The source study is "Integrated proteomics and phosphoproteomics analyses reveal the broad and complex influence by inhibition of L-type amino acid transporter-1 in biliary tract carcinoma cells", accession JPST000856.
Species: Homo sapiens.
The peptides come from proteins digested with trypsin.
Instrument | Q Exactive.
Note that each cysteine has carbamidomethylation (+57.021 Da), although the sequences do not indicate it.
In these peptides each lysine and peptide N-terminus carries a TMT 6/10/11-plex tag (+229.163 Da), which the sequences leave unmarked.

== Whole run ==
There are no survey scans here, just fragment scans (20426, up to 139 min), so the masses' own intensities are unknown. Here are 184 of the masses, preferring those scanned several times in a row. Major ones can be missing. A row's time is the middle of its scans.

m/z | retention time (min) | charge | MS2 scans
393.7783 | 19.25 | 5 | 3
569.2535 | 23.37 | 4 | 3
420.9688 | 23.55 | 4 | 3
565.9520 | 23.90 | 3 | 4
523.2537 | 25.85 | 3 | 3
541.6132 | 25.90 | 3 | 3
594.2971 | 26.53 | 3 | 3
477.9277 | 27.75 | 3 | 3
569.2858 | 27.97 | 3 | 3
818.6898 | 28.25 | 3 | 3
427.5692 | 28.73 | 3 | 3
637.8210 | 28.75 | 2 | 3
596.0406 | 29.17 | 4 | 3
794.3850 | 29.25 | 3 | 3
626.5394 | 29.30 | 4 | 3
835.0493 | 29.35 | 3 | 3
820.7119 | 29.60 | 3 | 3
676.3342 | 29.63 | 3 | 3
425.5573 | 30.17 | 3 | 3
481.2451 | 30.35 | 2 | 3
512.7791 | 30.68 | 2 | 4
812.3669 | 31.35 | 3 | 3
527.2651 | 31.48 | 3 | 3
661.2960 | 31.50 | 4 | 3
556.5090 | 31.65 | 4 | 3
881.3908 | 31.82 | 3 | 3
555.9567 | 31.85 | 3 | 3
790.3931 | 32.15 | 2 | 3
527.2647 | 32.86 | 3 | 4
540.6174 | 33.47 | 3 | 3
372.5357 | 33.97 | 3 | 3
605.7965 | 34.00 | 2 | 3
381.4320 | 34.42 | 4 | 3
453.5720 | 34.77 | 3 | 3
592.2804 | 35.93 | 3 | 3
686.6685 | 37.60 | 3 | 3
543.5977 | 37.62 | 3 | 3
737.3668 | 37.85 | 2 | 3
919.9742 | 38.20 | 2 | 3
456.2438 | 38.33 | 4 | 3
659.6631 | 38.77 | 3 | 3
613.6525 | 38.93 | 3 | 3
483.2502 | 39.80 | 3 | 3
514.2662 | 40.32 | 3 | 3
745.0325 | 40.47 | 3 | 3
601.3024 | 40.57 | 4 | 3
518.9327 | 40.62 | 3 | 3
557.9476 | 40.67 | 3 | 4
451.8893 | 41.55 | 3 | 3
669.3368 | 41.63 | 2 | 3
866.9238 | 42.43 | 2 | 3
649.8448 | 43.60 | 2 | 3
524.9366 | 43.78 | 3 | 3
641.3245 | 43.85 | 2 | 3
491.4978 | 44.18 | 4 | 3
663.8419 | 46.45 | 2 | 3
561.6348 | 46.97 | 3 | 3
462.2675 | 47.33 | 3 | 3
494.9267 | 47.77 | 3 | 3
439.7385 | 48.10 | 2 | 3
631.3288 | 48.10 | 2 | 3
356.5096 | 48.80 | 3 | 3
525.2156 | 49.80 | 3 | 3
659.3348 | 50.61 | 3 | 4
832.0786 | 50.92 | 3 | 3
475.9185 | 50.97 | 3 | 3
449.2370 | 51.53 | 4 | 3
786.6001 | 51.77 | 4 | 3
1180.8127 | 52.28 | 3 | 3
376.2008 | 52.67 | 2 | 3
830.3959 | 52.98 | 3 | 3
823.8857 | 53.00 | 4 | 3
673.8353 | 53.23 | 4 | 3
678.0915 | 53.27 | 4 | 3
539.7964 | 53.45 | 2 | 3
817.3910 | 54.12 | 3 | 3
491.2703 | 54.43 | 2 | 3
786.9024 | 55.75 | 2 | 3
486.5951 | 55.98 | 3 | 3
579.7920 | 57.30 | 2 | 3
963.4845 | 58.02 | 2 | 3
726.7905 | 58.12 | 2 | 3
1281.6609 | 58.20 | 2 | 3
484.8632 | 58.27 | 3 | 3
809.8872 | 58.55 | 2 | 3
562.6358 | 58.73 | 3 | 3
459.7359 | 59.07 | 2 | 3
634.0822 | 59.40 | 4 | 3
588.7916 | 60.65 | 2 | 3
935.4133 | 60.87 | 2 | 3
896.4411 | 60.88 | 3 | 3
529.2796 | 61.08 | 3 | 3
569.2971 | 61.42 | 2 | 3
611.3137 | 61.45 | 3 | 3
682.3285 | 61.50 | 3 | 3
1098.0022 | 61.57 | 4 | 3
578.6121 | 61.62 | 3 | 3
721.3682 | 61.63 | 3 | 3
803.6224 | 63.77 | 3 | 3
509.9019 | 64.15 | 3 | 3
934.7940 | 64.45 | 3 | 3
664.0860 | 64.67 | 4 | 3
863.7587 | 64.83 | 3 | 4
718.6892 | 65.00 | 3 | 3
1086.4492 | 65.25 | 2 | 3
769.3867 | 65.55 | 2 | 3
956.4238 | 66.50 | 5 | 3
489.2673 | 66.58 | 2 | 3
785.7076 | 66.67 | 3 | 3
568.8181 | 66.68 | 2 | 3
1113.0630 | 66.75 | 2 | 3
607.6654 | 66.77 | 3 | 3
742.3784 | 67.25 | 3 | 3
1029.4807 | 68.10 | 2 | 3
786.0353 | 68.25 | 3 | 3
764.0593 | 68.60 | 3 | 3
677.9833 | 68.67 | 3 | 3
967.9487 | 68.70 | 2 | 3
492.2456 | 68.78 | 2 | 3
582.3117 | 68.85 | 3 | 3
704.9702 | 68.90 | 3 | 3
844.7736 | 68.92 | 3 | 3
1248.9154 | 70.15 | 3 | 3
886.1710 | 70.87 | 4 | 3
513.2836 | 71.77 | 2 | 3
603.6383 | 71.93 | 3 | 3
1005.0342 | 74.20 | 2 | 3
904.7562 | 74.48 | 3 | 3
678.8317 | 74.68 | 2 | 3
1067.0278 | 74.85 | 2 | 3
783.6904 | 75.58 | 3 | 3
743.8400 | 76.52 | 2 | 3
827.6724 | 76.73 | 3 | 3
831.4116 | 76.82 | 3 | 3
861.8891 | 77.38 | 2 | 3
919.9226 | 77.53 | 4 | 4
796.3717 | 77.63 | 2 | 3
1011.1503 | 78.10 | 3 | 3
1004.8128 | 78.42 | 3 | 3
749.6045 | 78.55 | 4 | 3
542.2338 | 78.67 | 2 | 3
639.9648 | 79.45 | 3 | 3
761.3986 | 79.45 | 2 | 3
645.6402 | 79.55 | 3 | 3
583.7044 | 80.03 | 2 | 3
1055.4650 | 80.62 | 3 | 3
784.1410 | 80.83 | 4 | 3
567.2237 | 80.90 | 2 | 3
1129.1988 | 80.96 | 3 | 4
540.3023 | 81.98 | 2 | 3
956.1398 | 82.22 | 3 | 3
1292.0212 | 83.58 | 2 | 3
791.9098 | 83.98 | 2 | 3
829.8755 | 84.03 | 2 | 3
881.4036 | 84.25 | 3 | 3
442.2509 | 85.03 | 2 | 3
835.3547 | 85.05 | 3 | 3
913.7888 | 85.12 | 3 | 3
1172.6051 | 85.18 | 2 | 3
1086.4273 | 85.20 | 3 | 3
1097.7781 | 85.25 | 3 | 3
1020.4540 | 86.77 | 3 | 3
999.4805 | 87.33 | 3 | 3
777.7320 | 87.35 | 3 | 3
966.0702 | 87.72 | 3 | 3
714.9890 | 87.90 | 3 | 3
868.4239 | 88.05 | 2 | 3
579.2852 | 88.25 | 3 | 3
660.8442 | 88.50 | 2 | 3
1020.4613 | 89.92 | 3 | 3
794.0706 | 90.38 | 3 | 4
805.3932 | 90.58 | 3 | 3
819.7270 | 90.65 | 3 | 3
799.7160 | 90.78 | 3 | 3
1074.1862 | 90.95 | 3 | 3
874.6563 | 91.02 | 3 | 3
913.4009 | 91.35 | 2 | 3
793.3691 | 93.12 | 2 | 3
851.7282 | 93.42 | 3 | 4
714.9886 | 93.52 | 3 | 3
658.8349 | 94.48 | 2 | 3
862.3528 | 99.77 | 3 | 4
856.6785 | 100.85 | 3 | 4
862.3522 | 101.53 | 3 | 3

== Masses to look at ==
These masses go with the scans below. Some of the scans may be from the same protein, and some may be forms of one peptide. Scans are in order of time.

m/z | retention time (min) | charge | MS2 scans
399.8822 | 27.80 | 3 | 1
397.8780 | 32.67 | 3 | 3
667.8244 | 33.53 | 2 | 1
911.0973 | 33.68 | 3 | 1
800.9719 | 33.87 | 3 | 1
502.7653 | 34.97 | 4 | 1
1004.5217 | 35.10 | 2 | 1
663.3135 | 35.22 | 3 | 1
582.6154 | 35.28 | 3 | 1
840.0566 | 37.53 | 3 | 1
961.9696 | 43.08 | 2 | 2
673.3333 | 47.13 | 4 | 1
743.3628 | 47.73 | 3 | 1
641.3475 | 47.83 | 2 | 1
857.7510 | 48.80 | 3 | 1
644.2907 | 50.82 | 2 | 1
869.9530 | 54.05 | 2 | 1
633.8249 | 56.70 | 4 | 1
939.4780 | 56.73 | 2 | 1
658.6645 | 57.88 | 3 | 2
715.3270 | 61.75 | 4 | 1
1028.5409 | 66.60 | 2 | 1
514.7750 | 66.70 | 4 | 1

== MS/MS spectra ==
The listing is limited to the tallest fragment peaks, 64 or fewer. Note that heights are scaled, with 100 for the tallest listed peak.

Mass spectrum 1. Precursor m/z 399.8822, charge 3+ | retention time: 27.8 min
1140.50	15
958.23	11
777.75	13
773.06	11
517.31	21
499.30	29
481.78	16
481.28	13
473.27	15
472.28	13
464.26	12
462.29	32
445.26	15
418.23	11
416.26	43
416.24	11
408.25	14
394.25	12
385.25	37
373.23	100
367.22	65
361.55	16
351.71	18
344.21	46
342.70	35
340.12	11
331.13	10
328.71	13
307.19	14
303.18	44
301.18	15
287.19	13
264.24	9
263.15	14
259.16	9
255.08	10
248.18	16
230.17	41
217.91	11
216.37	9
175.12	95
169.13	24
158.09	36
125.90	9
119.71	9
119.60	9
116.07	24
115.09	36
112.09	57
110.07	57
Sequence: NTRT[Phospho]IQR
How sure: very high, 98%
From: STE20-like serine/threonine-protein kinase (SLK, Q9H2G2)
Peaks accounted for: 112.09 -> Imm-R-NH3; 158.09 -> y(1)-NH3; 175.12 -> y(1); 230.17 -> whole tag; 301.18 -> b(3)^2+; 303.18 -> y(2); 342.70 -> b(4)-H3PO4^2+; 344.21 -> b(1); 367.22 -> precursor-H3PO4^3+; 416.26 -> y(3); 445.26 -> b(2); 499.30 -> y(4)-H3PO4

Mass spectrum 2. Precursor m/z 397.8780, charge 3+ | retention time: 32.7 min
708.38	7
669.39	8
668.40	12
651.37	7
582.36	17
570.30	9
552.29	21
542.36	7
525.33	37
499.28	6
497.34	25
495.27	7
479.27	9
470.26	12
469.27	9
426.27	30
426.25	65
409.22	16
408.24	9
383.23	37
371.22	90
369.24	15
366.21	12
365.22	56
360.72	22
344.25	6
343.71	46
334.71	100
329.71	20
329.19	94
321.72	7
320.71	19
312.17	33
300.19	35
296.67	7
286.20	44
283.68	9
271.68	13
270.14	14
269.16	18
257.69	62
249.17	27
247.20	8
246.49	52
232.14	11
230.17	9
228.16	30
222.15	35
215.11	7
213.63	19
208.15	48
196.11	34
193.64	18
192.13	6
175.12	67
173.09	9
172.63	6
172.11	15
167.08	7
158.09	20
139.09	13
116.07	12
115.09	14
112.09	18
Sequence: RGVGS[Phospho]PPGR
How sure: very high, 99%
From: Histone-lysine N-methyltransferase NSD2 (NSD2, O96028)
Peaks accounted for: 112.09 -> Imm-R-NH3; 158.09 -> y(1)-NH3; 175.12 -> y(1); 193.64 -> b(1)^2+; 213.63 -> y(4)^2+; 215.11 -> y(2)-NH3; 222.15 -> b(2)^2+; 230.17 -> whole tag; 232.14 -> y(2); 271.68 -> b(3)^2+; 300.19 -> b(4)^2+; 312.17 -> y(3)-NH3; 329.19 -> y(3); 334.71 -> b(5)-H3PO4^2+; 365.22 -> precursor-H3PO4^3+; 383.23 -> b(6)-H3PO4^2+; 408.24 -> y(4)-H2O; 409.22 -> y(4)-NH3; 426.25 -> y(4); 426.27 -> b(2)-NH3; 495.27 -> y(5)-H3PO4; 525.33 -> b(3)-NH3; 542.36 -> b(3); 552.29 -> y(6)-H3PO4; 582.36 -> b(4)-NH3; 668.40 -> b(5)-H3PO4; 708.38 -> y(8)-H3PO4

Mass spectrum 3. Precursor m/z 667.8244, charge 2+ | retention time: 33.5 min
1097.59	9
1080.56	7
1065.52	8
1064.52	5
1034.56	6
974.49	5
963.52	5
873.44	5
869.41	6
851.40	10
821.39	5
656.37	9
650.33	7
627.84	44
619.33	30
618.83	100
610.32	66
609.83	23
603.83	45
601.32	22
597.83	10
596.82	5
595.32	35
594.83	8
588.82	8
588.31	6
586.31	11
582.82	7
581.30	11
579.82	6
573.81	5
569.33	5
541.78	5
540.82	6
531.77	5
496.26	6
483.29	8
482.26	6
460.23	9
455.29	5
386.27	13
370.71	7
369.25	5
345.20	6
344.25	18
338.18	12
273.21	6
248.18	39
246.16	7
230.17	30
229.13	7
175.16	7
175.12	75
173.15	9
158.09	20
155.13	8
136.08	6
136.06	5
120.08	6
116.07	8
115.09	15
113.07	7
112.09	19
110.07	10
Sequence: RNSS[Phospho]FSTAR
How sure: moderate, 75%
Next best: RNS[Phospho]SFSTAR (very low, 15%)
From: SH3 and PX domain-containing protein 2A (SH3PXD2A, Q5TCZ1)
Peaks accounted for, assuming the first: 112.09 -> Imm-R-NH3; 120.08 -> Imm-F; 158.09 -> y(1)-NH3; 175.12 -> y(1); 229.13 -> y(2)-NH3; 230.17 -> whole tag; 246.16 -> y(2); 386.27 -> b(1); 483.29 -> b(2)-NH3; 496.26 -> b(7)-H3PO4^2+; 569.33 -> b(3)-H2O; 581.30 -> y(5); 618.83 -> precursor-H3PO4^2+; 650.33 -> y(6)-H3PO4; 656.37 -> b(4)-H3PO4; 851.40 -> y(8)-H3PO4

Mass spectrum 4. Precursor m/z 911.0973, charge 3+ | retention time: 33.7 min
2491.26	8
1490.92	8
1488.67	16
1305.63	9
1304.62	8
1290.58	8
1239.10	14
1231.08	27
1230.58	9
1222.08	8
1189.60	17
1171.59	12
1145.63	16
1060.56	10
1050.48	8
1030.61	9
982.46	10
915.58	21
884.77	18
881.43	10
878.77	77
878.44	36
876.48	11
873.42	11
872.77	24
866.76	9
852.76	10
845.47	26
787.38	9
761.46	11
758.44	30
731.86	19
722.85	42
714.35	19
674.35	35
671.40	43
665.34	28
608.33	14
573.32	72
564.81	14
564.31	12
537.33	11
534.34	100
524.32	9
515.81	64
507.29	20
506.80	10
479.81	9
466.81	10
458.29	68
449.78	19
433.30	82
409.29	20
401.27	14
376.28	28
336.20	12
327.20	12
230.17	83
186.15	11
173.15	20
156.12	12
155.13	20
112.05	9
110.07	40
Sequence: GRKDDDS[Phospho]DDESQSSHTGK
How sure: very high, 99%
From: E3 UFM1-protein ligase 1 (UFL1, O94874)
Peaks accounted for: 110.07 -> Imm-H; 230.17 -> whole tag; 327.20 -> y(4)-H2O^2+; 336.20 -> y(4)^2+; 376.28 -> y(1); 433.30 -> y(2); 449.78 -> b(4)-NH3^2+; 458.29 -> b(4)^2+; 506.80 -> b(5)-H2O^2+; 507.29 -> b(5)-NH3^2+; 515.81 -> b(5)^2+; 534.34 -> y(3); 564.31 -> b(6)-H2O^2+; 564.81 -> b(6)-NH3^2+; 573.32 -> b(6)^2+; 665.34 -> b(8)-H3PO4^2+; 671.40 -> y(4); 722.85 -> b(9)-H3PO4^2+; 758.44 -> y(5); 787.38 -> b(10)-H3PO4^2+; 845.47 -> y(6); 878.44 -> precursor-H3PO4^3+; 878.77 -> precursor-H3PO4^3+ iso1; 915.58 -> b(4); 1030.61 -> b(5); 1050.48 -> b(15)-H3PO4^2+; 1060.56 -> y(8); 1145.63 -> b(6); 1171.59 -> y(9)-H2O; 1189.60 -> y(9); 1304.62 -> y(10); 1305.63 -> y(10) iso1; 1488.67 -> y(12)-H3PO4

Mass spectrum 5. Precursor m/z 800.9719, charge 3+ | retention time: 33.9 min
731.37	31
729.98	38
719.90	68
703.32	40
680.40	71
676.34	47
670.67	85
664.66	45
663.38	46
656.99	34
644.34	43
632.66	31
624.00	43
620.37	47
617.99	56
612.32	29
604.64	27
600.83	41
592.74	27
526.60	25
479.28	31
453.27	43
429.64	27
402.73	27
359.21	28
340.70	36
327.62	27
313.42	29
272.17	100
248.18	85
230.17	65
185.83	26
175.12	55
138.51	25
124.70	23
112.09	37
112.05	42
Sequence: unidentified

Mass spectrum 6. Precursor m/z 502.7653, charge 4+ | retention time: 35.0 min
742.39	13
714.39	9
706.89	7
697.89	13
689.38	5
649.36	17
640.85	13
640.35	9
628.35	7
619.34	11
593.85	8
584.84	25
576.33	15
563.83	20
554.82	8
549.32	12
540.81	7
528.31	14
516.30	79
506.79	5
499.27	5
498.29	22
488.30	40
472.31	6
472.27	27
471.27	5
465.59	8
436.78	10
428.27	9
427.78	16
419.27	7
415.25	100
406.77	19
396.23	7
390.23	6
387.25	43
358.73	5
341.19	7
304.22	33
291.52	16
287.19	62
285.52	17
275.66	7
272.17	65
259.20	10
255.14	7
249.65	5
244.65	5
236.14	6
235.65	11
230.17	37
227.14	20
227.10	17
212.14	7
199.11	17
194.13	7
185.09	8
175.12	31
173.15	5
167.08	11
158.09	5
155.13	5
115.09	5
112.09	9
Sequence: GQTPEAGADKRS[Phospho]PR
How sure: very high, 99%
From: Sperm-associated antigen 1 (SPAG1, Q07617)
Peaks accounted for: 112.09 -> Imm-R-NH3; 158.09 -> y(1)-NH3; 175.12 -> y(1); 199.11 -> internal-TP; 227.10 -> internal-PE; 230.17 -> whole tag; 255.14 -> y(2)-NH3; 259.20 -> a(1); 272.17 -> y(2); 287.19 -> b(1); 341.19 -> y(3)-H3PO4; 387.25 -> a(2); 415.25 -> b(2); 427.78 -> y(5)-H3PO4^2+; 488.30 -> a(3); 498.29 -> b(3)-H2O; 499.27 -> b(3)-NH3; 516.30 -> b(3); 549.32 -> y(8)-H3PO4^2+; 584.84 -> y(9)-H3PO4^2+; 649.36 -> y(10)-H3PO4^2+; 697.89 -> y(11)-H3PO4^2+; 714.39 -> a(5); 742.39 -> b(5)

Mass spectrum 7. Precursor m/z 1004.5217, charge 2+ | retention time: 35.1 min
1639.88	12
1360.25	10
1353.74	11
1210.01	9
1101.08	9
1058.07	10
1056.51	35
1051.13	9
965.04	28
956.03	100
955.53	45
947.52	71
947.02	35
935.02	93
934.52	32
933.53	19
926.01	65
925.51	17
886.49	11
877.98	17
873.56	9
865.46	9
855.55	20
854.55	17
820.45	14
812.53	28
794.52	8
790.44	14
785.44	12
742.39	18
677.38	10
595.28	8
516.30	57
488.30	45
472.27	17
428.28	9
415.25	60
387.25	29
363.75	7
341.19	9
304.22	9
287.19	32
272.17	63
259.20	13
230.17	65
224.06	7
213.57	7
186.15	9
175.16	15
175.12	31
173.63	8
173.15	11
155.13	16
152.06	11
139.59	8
The same neutral mass as scan 6, at another charge and at about the same time. Recurring here: that scan's b(1), b(2), b(3), b(5), y(1) and y(2).
Sequence: GQTPEAGADKRS[Phospho]PR
How sure: very high, 99%
From: Sperm-associated antigen 1 (SPAG1, Q07617)
Peaks accounted for: 175.12 -> y(1); 230.17 -> whole tag; 259.20 -> a(1); 272.17 -> y(2); 287.19 -> b(1); 341.19 -> y(3)-H3PO4; 387.25 -> a(2); 415.25 -> b(2); 488.30 -> a(3); 516.30 -> b(3); 742.39 -> b(5); 785.44 -> b(11)^2+; 854.55 -> y(5)-H3PO4; 934.52 -> y(5)-H2O; 955.53 -> precursor-H3PO4^2+; 956.03 -> precursor-H3PO4^2+ iso1; 1056.51 -> b(9)

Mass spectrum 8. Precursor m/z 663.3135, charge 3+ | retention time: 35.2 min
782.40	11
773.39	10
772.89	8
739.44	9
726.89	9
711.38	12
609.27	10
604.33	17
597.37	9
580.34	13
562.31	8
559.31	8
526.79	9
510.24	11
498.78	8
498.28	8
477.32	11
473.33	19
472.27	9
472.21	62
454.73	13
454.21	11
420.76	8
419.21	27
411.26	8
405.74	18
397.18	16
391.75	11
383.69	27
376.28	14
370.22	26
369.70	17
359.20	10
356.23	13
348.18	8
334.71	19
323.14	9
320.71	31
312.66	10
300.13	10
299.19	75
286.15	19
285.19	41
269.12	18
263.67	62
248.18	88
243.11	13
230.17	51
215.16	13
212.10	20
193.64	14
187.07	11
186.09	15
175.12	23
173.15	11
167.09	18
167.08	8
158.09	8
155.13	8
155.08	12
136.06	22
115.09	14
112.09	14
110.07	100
Sequence: RAS[Phospho]AAAAAGGGATGHPGGGQG
How sure: very high, 99%
From: Sperm-associated antigen 1 (SPAG1, Q07617)
Peaks accounted for: 110.07 -> Imm-H; 112.09 -> Imm-R-NH3; 155.08 -> internal-PG; 186.09 -> y(2)-H2O; 187.07 -> y(2)-NH3; 193.64 -> b(1)^2+; 212.10 -> internal-PGG; 230.17 -> whole tag; 243.11 -> y(3)-H2O; 263.67 -> b(3)-H3PO4^2+; 269.12 -> internal-PGGG; 299.19 -> b(4)-H3PO4^2+; 300.13 -> y(4)-H2O; 312.66 -> b(3)^2+; 334.71 -> b(5)-H3PO4^2+; 348.18 -> b(4)^2+; 370.22 -> b(6)-H3PO4^2+; 383.69 -> b(5)^2+; 397.18 -> internal-PGGGQ; 405.74 -> b(7)-H3PO4^2+; 419.21 -> b(6)^2+; 454.73 -> b(7)^2+; 472.21 -> y(6); 498.28 -> b(10)-H3PO4^2+; 498.78 -> b(10)-H3PO4^2+ iso1; 526.79 -> b(11)-H3PO4^2+; 562.31 -> b(12)-H3PO4^2+; 597.37 -> b(4)-H3PO4; 609.27 -> y(7); 739.44 -> b(6)-H3PO4

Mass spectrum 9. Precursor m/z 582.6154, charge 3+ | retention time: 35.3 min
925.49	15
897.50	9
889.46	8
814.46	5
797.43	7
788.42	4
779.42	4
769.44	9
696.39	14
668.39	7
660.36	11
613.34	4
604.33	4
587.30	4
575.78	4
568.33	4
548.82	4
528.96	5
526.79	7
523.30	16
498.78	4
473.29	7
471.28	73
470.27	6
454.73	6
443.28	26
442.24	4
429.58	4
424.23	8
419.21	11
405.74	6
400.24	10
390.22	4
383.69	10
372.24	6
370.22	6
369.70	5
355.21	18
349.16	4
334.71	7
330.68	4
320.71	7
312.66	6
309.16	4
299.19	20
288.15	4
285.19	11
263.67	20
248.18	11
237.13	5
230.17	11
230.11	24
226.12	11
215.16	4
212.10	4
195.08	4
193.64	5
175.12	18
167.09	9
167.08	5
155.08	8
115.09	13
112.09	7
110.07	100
Compared with scan 8, the neutral mass is about 242.09 Da lighter. Recurring here: that scan's b(1)^2+, b(3)^2+, b(5)^2+, b(6)^2+ and b(7)^2+. Shifted by that mass: that scan's y(6) to 230.11 (y(3) here).
Sequence: RAS[Phospho]AAAAAGGGATGHPGG
How sure: high, 90%
From: Sperm-associated antigen 1 (SPAG1, Q07617)
Peaks accounted for: 110.07 -> Imm-H; 112.09 -> Imm-R-NH3; 193.64 -> b(1)^2+; 212.10 -> y(3)-H2O; 230.11 -> y(3); 230.17 -> whole tag; 263.67 -> b(3)-H3PO4^2+; 299.19 -> b(4)-H3PO4^2+; 312.66 -> b(3)^2+; 334.71 -> b(5)-H3PO4^2+; 349.16 -> y(4)-H2O; 370.22 -> b(6)-H3PO4^2+; 383.69 -> b(5)^2+; 405.74 -> b(7)-H3PO4^2+; 419.21 -> b(6)^2+; 454.73 -> b(7)^2+; 526.79 -> b(11)-H3PO4^2+; 575.78 -> b(11)^2+

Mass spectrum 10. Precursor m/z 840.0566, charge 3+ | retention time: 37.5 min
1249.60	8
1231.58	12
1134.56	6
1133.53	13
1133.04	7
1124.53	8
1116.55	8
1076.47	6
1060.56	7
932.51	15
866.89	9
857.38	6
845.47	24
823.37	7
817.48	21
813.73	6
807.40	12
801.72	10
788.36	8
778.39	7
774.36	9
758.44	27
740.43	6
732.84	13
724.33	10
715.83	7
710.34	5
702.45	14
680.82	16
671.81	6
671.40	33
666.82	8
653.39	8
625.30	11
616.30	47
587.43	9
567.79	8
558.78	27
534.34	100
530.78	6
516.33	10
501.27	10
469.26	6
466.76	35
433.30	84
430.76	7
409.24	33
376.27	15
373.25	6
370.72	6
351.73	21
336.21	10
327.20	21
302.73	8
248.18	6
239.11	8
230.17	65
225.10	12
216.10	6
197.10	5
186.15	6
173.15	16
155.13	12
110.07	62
Relative to scan 4, the neutral mass is about 213.12 Da lighter. The peaks in common include scan 4's y(1), y(2), y(3), y(4), y(4)^2+, y(5), y(6) and y(8). Moved by the same mass, divided by the ion's charge: scan 4's b(4) to 702.45 (b(2) here), b(4)^2+ to 351.73 (b(2)^2+ here), b(5) to 817.48 (b(3) here), b(5)^2+ to 409.24 (b(3)^2+ here), b(6) to 932.51 (b(4) here).
Sequence: KDDDS[Phospho]DDESQSSHTGK
How sure: very high, 99%
From: E3 UFM1-protein ligase 1 (UFL1, O94874)
Peaks accounted for: 110.07 -> Imm-H; 197.10 -> internal-SH-CO; 216.10 -> internal-SQ; 225.10 -> internal-SH; 230.17 -> whole tag; 239.11 -> internal-HT; 327.20 -> y(4)-H2O^2+; 336.21 -> y(4)^2+; 351.73 -> b(2)^2+; 370.72 -> y(5)-H2O^2+; 376.27 -> y(1); 409.24 -> b(3)^2+; 433.30 -> y(2); 466.76 -> b(4)^2+; 501.27 -> b(5)-H3PO4^2+; 516.33 -> y(3)-H2O; 530.78 -> y(8)^2+; 534.34 -> y(3); 558.78 -> b(6)-H3PO4^2+; 587.43 -> b(1); 616.30 -> b(7)-H3PO4^2+; 653.39 -> y(4)-H2O; 671.40 -> y(4); 680.82 -> b(8)-H3PO4^2+; 702.45 -> b(2); 710.34 -> y(11)^2+; 724.33 -> b(9)-H3PO4^2+; 740.43 -> y(5)-H2O; 758.44 -> y(5); 788.36 -> b(10)-H3PO4^2+; 807.40 -> precursor-H3PO4^3+; 817.48 -> b(3); 845.47 -> y(6); 932.51 -> b(4); 1060.56 -> y(8); 1116.55 -> b(6)-H3PO4; 1231.58 -> b(7)-H3PO4

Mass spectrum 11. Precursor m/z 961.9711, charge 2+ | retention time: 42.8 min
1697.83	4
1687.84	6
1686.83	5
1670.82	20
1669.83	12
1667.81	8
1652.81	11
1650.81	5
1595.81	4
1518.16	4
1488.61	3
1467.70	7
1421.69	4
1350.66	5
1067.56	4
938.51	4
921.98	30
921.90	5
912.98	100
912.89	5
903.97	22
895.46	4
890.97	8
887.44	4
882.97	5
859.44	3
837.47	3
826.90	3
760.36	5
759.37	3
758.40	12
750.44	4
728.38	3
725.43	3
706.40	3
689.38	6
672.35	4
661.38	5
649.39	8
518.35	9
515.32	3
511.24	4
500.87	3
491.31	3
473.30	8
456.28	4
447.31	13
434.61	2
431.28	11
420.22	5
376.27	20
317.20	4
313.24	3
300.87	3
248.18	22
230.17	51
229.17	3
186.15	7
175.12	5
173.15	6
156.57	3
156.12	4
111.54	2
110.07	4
Sequence: SRSES[Phospho]ETSTMAAK
How sure: very high, 98%
From: Protein ARK2N (ARK2N, Q96B23)
Peaks accounted for: 230.17 -> whole tag; 317.20 -> b(1); 376.27 -> y(1); 447.31 -> y(2); 456.28 -> b(2)-NH3; 473.30 -> b(2); 518.35 -> y(3); 649.39 -> y(4); 661.38 -> a(4); 672.35 -> b(4)-NH3; 689.38 -> b(4); 750.44 -> y(5); 758.40 -> b(5)-H3PO4; 837.47 -> y(6); 887.44 -> b(6)-H3PO4; 912.98 -> precursor-H3PO4^2+; 938.51 -> y(7); 1067.56 -> y(8)

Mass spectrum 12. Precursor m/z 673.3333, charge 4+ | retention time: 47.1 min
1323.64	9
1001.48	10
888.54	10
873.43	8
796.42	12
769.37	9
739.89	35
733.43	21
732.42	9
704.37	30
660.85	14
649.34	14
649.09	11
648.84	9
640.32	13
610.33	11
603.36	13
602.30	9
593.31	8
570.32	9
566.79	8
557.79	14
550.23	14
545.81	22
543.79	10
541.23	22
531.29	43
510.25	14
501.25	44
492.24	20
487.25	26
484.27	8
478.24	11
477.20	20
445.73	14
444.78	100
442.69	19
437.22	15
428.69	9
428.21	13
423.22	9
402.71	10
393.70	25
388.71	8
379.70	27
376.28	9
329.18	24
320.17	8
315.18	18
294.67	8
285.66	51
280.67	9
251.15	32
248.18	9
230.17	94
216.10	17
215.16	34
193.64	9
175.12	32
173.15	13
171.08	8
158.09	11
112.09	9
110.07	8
Sequence: RDS[Phospho]SESQLASTESDKPTTGR
How sure: moderate, 70%
Next best: RDSS[Phospho]ESQLASTESDKPTTGR (very low, 25%)
From: Protein ARK2N (ARK2N, Q96B23)
Peaks accounted for, assuming the first: 112.09 -> Imm-R-NH3; 158.09 -> y(1)-NH3; 175.12 -> y(1); 193.64 -> b(1)^2+; 216.10 -> internal-SQ; 230.17 -> whole tag; 251.15 -> b(2)^2+; 285.66 -> b(3)-H3PO4^2+; 329.18 -> b(4)-H3PO4^2+; 393.70 -> b(5)-H3PO4^2+; 437.22 -> b(6)-H3PO4^2+; 442.69 -> b(5)^2+; 444.78 -> y(6)^2+; 477.20 -> b(6)-H2O^2+; 484.27 -> b(2)-NH3; 501.25 -> b(7)-H3PO4^2+; 531.29 -> y(5); 541.23 -> b(7)-H2O^2+; 545.81 -> y(8)^2+; 550.23 -> b(7)^2+; 557.79 -> b(8)-H3PO4^2+; 570.32 -> b(3)-H3PO4; 593.31 -> b(9)-H3PO4^2+; 610.33 -> y(9)^2+; 648.84 -> precursor-H3PO4^4+; 649.09 -> precursor-H3PO4^4+ iso1; 649.34 -> precursor-H3PO4^4+ iso2; 660.85 -> y(10)^2+; 704.37 -> y(11)^2+; 739.89 -> y(12)^2+; 796.42 -> y(13)^2+; 873.43 -> b(6)-H3PO4; 888.54 -> y(6); 1001.48 -> b(7)-H3PO4

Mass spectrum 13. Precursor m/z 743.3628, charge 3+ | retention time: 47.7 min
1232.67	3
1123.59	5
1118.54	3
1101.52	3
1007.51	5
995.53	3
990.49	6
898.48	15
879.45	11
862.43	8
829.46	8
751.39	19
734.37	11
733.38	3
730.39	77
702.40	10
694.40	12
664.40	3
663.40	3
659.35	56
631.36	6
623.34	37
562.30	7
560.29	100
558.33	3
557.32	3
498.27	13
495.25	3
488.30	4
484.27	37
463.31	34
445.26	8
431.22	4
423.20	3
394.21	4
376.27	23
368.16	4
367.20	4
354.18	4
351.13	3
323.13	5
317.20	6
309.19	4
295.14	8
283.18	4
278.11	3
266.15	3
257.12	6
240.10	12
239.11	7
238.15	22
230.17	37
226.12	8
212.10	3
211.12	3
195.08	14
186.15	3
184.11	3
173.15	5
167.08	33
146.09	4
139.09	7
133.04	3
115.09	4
Sequence: SQDVAVS[Phospho]PQQQQCSK
How sure: very high, 99%
From: Enhancer of mRNA-decapping protein 3 (EDC3, Q96F86)
Peaks accounted for: 133.04 -> Imm-C(cam); 226.12 -> internal-PQ; 230.17 -> whole tag; 257.12 -> internal-QQ; 317.20 -> b(1); 354.18 -> internal-PQQ; 367.20 -> y(4)-H2O^2+; 376.27 -> y(1); 431.22 -> y(5)-H2O^2+; 445.26 -> b(2); 463.31 -> y(2); 495.25 -> y(6)-H2O^2+; 560.29 -> b(3); 623.34 -> y(3); 631.36 -> a(4); 659.35 -> b(4); 702.40 -> a(5); 730.39 -> b(5); 733.38 -> y(4)-H2O; 734.37 -> y(4)-NH3; 751.39 -> y(4); 829.46 -> b(6); 862.43 -> y(5)-NH3; 879.45 -> y(5); 898.48 -> b(7)-H3PO4; 990.49 -> y(6)-NH3; 995.53 -> b(8)-H3PO4; 1007.51 -> y(6); 1118.54 -> y(7)-NH3; 1123.59 -> b(9)-H3PO4

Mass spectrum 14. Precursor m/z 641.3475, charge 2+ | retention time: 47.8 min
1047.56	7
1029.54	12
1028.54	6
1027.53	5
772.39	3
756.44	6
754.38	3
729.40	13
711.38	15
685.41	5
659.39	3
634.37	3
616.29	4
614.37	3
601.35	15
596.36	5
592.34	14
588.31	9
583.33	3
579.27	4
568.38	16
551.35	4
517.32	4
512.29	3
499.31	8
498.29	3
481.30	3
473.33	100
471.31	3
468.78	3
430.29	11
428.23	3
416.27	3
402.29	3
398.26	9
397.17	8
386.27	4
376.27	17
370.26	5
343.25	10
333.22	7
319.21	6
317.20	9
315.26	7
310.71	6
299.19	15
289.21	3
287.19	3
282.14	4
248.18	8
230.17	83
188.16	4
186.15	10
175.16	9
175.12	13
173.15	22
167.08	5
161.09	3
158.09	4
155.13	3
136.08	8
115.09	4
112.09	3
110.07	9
Sequence: SVT[Phospho]PDPK
How sure: low, 50%
Next best: S[Phospho]VTPDPK (low, 50%)
From: Death effector domain-containing protein (DEDD, O75618)
Peaks accounted for, assuming the first: 230.17 -> whole tag; 289.21 -> a(1); 317.20 -> b(1); 376.27 -> y(1); 398.26 -> b(2)-H2O; 416.27 -> b(2); 473.33 -> y(2); 499.31 -> b(3)-H3PO4; 579.27 -> b(3)-H2O; 596.36 -> b(4)-H3PO4; 685.41 -> y(4); 711.38 -> b(5)-H3PO4

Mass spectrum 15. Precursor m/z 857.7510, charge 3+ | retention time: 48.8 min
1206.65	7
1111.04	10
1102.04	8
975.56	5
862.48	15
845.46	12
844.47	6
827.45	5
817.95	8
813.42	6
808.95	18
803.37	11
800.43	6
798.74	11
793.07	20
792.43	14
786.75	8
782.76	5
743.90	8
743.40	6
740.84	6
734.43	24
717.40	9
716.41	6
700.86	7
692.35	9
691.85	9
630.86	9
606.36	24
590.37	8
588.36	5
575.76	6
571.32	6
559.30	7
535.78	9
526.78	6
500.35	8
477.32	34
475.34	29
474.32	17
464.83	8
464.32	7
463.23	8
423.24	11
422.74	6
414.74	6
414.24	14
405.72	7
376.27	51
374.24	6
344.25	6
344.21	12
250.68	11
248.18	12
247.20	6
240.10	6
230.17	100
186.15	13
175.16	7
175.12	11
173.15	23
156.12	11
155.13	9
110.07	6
Sequence: RRS[Phospho]TDSS[Phospho]SVSGSLQQETK
How sure: very low, 15%
Next best: RRS[Phospho]TDS[Phospho]SSVSGSLQQETK (very low, 15%); RRS[Phospho]TDSSS[Phospho]VSGSLQQETK (very low, 15%); RRST[Phospho]DSS[Phospho]SVSGSLQQETK (very low, 5%)
From: Caspase activity and apoptosis inhibitor 1 (CAAP1, Q9H8G2), if the peptide is right
Peaks accounted for, assuming the first: 230.17 -> whole tag; 376.27 -> y(1); 414.24 -> b(5)-H3PO4^2+; 422.74 -> y(5)-H2O^2+; 463.23 -> b(5)^2+; 477.32 -> y(2); 588.36 -> y(3)-H2O; 606.36 -> y(3); 692.35 -> b(3)-NH3; 716.41 -> y(4)-H2O; 717.40 -> y(4)-NH3; 734.43 -> y(4); 844.47 -> y(5)-H2O; 845.46 -> y(5)-NH3; 862.48 -> y(5); 975.56 -> y(6); 1206.65 -> y(9)

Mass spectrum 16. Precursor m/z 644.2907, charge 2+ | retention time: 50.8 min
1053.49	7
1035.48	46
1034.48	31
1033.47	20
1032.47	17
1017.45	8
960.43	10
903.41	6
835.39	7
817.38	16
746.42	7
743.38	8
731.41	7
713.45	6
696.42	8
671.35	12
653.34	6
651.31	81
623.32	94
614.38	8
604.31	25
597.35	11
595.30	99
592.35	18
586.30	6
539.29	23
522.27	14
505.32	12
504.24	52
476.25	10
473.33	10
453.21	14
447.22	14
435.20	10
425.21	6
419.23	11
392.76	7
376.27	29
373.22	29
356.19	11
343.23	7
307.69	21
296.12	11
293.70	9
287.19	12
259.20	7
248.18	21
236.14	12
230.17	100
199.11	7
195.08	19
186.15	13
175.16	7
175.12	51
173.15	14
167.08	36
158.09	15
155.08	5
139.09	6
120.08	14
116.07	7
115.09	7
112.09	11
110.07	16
Sequence: GCGFPS[Phospho]PTR
How sure: very high, 98%
From: Rho GTPase-activating protein 31 (ARHGAP31, Q2M1Z3)
Peaks accounted for: 112.09 -> Imm-R-NH3; 120.08 -> Imm-F; 158.09 -> y(1)-NH3; 175.12 -> y(1); 230.17 -> whole tag; 259.20 -> a(1); 287.19 -> b(1); 356.19 -> y(3)-NH3; 373.22 -> y(3); 419.23 -> a(2); 447.22 -> b(2); 476.25 -> a(3); 504.24 -> b(3); 539.29 -> y(5)-H3PO4; 595.30 -> precursor-H3PO4^2+; 623.32 -> a(4); 651.31 -> b(4); 743.38 -> y(7)-H3PO4; 817.38 -> b(6)-H3PO4; 903.41 -> y(8)-H3PO4

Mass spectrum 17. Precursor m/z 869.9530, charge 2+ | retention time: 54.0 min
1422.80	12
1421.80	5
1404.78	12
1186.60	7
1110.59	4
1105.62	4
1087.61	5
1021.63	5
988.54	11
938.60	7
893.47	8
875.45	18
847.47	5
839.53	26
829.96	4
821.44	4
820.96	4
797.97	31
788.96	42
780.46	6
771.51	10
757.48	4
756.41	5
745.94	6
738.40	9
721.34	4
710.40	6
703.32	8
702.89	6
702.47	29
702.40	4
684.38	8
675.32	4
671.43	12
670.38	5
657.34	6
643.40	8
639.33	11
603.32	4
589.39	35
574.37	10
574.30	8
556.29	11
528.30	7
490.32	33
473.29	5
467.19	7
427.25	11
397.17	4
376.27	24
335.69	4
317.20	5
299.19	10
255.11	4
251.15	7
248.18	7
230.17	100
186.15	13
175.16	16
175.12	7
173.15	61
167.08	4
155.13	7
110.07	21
Sequence: S[Phospho]QEM[Oxidation]VHLVNK
How sure: very high, 99%
From: CD44 antigen (CD44, P16070)
Peaks accounted for: 110.07 -> Imm-H; 230.17 -> whole tag; 376.27 -> y(1); 397.17 -> b(1); 427.25 -> b(2)-H3PO4; 473.29 -> y(2)-NH3; 490.32 -> y(2); 556.29 -> b(3)-H3PO4; 589.39 -> y(3); 702.47 -> y(4); 820.96 -> precursor-H3PO4^2+; 839.53 -> y(5); 938.60 -> y(6); 1021.63 -> y(7)-CH4SO

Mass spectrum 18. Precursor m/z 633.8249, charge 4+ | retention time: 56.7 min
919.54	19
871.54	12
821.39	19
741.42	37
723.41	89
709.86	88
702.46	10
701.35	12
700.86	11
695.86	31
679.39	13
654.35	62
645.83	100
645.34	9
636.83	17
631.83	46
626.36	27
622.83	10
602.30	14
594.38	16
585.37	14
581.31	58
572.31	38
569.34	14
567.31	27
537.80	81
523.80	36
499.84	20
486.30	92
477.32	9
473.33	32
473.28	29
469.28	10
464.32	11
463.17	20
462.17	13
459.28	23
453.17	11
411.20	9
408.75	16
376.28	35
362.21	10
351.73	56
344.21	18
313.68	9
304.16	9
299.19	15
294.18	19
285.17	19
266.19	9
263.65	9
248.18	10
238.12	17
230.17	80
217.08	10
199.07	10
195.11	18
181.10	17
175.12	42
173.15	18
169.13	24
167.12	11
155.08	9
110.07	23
Sequence: KDNEESEQPPVPGT[Phospho]PTLR
How sure: very high, 99%
From: ATP-binding cassette sub-family C member 4 (ABCC4, O15439)
Peaks accounted for: 155.08 -> internal-PG; 167.12 -> internal-PP-CO; 175.12 -> y(1); 195.11 -> internal-PP; 199.07 -> internal-ES-H2O; 217.08 -> internal-ES; 230.17 -> whole tag; 285.17 -> y(5)-H3PO4^2+; 294.18 -> internal-PPV; 313.68 -> y(6)-H3PO4^2+; 351.73 -> b(2)^2+; 362.21 -> y(7)-H3PO4^2+; 408.75 -> b(3)^2+; 411.20 -> y(7)^2+; 469.28 -> y(4)-NH3; 473.28 -> b(4)^2+; 486.30 -> y(4); 537.80 -> b(5)^2+; 569.34 -> y(5)-H3PO4; 572.31 -> b(6)-H2O^2+; 581.31 -> b(6)^2+; 626.36 -> y(6)-H3PO4; 636.83 -> b(7)-H2O^2+; 645.83 -> b(7)^2+; 700.86 -> b(8)-H2O^2+; 701.35 -> b(8)-NH3^2+; 702.46 -> b(2); 709.86 -> b(8)^2+; 723.41 -> y(7)-H3PO4; 821.39 -> y(7); 919.54 -> y(9)-H3PO4

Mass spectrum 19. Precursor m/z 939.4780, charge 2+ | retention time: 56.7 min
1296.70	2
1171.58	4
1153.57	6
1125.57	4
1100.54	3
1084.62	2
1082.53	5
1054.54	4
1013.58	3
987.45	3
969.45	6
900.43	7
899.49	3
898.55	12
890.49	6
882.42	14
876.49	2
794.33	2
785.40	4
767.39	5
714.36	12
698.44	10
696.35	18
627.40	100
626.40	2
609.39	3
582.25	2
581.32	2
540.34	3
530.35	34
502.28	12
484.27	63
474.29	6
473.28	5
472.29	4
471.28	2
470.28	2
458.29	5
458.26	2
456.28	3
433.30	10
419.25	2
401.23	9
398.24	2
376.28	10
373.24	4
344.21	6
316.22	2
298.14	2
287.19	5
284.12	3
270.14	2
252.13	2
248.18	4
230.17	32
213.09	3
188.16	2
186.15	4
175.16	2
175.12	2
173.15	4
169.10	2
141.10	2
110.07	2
Sequence: no confident match

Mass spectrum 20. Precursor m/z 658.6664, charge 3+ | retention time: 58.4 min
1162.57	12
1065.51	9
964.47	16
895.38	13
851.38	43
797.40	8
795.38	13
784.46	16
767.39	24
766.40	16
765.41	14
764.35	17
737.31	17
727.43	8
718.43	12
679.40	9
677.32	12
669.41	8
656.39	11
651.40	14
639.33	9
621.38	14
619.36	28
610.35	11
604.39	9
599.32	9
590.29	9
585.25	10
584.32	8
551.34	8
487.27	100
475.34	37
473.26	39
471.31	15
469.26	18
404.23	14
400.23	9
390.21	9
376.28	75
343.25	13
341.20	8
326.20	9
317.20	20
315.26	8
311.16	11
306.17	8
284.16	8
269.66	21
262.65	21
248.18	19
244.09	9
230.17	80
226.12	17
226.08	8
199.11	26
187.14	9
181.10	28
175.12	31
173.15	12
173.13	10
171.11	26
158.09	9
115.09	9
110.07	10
Sequence: SSS[Phospho]PSASLTENEVK
How sure: high, 95%
From: a variant or close relative of Histone-lysine N-methyltransferase NSD2 (NSD2, O96028)
Peaks accounted for: 230.17 -> whole tag; 317.20 -> b(1); 376.28 -> y(1); 404.23 -> b(2); 473.26 -> b(3)-H3PO4; 475.34 -> y(2); 604.39 -> y(3); 718.43 -> y(4); 737.31 -> b(5)-H2O; 895.38 -> b(7)-H2O

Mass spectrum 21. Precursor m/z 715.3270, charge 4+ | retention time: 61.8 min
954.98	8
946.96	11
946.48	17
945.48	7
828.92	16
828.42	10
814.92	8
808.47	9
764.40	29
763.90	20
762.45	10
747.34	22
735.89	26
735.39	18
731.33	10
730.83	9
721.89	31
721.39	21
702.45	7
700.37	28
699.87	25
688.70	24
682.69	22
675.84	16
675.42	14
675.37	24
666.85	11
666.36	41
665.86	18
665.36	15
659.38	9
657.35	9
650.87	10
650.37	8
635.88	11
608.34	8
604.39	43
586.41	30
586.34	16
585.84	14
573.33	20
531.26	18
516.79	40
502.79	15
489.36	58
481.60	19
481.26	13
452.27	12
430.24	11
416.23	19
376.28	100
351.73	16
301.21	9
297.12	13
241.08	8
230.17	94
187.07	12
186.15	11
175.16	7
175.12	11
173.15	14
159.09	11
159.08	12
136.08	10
Sequence: KDSNELS[Phospho]DS[Phospho]AGEEDSADLK with an M+1 precursor
How sure: high, 90%
Next best: KDSNELS[Phospho]DSAGEEDS[Phospho]ADLK with an M+1 precursor (very low, 10%)
From: ATPase MORC2 (MORC2, Q9Y6X9)
Peaks accounted for, assuming the first: 230.17 -> whole tag; 351.73 -> b(2)^2+; 376.28 -> y(1); 430.24 -> y(6)-H2O^2+; 452.27 -> b(4)^2+; 489.36 -> y(2); 516.79 -> b(5)^2+; 573.33 -> b(6)^2+; 604.39 -> y(3); 665.36 -> b(8)-H3PO4^2+; 665.86 -> b(8)-H3PO4^2+ iso1; 675.42 -> y(4); 702.45 -> b(2); 762.45 -> y(5)

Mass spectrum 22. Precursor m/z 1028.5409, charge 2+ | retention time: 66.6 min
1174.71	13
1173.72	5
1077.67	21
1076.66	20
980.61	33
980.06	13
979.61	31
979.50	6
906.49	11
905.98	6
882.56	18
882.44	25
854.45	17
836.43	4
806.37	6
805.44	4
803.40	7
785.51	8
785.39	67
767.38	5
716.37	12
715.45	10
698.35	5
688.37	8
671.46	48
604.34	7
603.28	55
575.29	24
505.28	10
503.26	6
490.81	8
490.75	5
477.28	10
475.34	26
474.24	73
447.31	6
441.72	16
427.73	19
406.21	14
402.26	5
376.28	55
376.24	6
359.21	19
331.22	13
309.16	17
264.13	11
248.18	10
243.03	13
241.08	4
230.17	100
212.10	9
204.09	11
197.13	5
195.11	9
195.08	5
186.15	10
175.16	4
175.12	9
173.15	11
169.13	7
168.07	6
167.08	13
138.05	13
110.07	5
Sequence: EDEIS[Phospho]PPPPNPVVK
How sure: very high, 99%
From: cAMP-dependent protein kinase type I-alpha regulatory subunit (PRKAR1A, P10644)
Peaks accounted for: 169.13 -> internal-PV-CO; 195.11 -> internal-PP; 197.13 -> internal-PV; 212.10 -> internal-PN; 230.17 -> whole tag; 309.16 -> internal-PPN; 331.22 -> a(1); 359.21 -> b(1); 376.28 -> y(1); 406.21 -> internal-PPPN; 474.24 -> b(2); 475.34 -> y(2); 503.26 -> internal-PPPPN; 505.28 -> internal-PPNPV; 575.29 -> a(3); 603.28 -> b(3); 604.34 -> internal-PPNPVV; 671.46 -> y(4); 688.37 -> a(4); 698.35 -> b(4)-H2O; 716.37 -> b(4); 785.39 -> b(5)-H3PO4; 785.51 -> y(5); 882.44 -> b(6)-H3PO4; 882.56 -> y(6); 979.50 -> b(7)-H3PO4; 979.61 -> y(7); 980.61 -> y(7) iso1; 1076.66 -> y(8); 1077.67 -> y(8) iso1; 1173.72 -> y(9)

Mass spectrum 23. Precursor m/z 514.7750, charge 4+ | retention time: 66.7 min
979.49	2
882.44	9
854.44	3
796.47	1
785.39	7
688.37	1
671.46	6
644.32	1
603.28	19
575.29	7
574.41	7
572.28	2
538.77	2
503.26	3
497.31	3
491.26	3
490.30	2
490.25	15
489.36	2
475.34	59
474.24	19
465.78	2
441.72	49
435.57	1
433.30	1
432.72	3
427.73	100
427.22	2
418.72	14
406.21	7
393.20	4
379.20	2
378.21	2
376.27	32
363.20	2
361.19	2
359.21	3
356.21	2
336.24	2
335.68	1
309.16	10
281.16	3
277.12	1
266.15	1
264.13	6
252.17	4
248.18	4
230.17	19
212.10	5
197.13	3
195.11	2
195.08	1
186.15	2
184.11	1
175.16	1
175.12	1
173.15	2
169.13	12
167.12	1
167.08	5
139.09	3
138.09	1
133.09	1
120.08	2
Same neutral mass as scan 22, at another charge and at about the same time. The peaks in common include that scan's b(1), b(2), b(3), y(1), y(2) and y(4).
Sequence: EDEIS[Phospho]PPPPNPVVK
How sure: very high, 99%
From: cAMP-dependent protein kinase type I-alpha regulatory subunit (PRKAR1A, P10644)
Peaks accounted for: 230.17 -> whole tag; 309.16 -> internal-PPN; 336.24 -> y(4)^2+; 359.21 -> b(1); 376.27 -> y(1); 406.21 -> internal-PPPN; 474.24 -> b(2); 475.34 -> y(2); 490.30 -> y(7)^2+; 503.26 -> internal-PPPPN; 574.41 -> y(3); 575.29 -> a(3); 603.28 -> b(3); 671.46 -> y(4); 785.39 -> b(5)-H3PO4; 882.44 -> b(6)-H3PO4; 979.49 -> b(7)-H3PO4

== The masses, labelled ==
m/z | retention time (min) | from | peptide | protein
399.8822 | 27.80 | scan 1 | NTRT[Phospho]IQR | SLK
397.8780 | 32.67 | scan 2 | RGVGS[Phospho]PPGR | NSD2
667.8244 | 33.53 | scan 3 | RNSS[Phospho]FSTAR (site uncertain) | SH3PXD2A
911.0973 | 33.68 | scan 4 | GRKDDDS[Phospho]DDESQSSHTGK | UFL1
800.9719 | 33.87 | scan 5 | unknown | -
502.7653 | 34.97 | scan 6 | GQTPEAGADKRS[Phospho]PR | SPAG1
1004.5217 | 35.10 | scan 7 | GQTPEAGADKRS[Phospho]PR | SPAG1
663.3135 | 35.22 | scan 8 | RAS[Phospho]AAAAAGGGATGHPGGGQG | SPAG1
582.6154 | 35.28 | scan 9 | RAS[Phospho]AAAAAGGGATGHPGG | SPAG1
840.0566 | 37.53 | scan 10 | KDDDS[Phospho]DDESQSSHTGK | UFL1
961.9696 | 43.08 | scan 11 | SRSES[Phospho]ETSTMAAK | ARK2N
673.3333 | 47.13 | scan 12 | RDS[Phospho]SESQLASTESDKPTTGR (site uncertain) | ARK2N
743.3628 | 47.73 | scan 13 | SQDVAVS[Phospho]PQQQQCSK | EDC3
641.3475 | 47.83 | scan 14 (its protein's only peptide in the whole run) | SVT[Phospho]PDPK (site uncertain) | DEDD (rests on one peptide)
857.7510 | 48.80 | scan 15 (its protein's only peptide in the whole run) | RRS[Phospho]TDSS[Phospho]SVSGSLQQETK (only a guess) | CAAP1, if the peptide is right (rests on one peptide)
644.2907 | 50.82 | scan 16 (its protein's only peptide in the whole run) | GCGFPS[Phospho]PTR | ARHGAP31 (rests on one peptide)
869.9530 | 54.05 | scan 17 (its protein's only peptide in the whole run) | S[Phospho]QEM[Oxidation]VHLVNK | CD44 (rests on one peptide)
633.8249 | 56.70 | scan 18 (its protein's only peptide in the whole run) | KDNEESEQPPVPGT[Phospho]PTLR | ABCC4 (rests on one peptide)
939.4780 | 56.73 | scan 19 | unknown | -
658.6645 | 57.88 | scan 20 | SSS[Phospho]PSASLTENEVK | a variant or close relative of NSD2
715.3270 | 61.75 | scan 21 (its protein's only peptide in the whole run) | KDSNELS[Phospho]DS[Phospho]AGEEDSADLK with an M+1 precursor (site uncertain) | MORC2 (rests on one peptide)
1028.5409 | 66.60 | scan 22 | EDEIS[Phospho]PPPPNPVVK | PRKAR1A
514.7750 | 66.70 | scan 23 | EDEIS[Phospho]PPPPNPVVK | PRKAR1A

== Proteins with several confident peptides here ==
- Scans 2 and 20: 2 peptides of Histone-lysine N-methyltransferase NSD2 (NSD2, O96028) or of its close relatives.
- Scans 4 and 10: 2 peptides of E3 UFM1-protein ligase 1 (UFL1, O94874). These scans cover residues 452-469 of its 794 residues.
- Scans 6, 7, 8 and 9: 3 peptides of Sperm-associated antigen 1 (SPAG1, Q07617). These scans cover residues 407-441 of its 926 residues.
- Scans 11 and 12: 2 peptides of Protein ARK2N (ARK2N, Q96B23). These scans cover residues 64-83 and 143-155 of its 404 residues.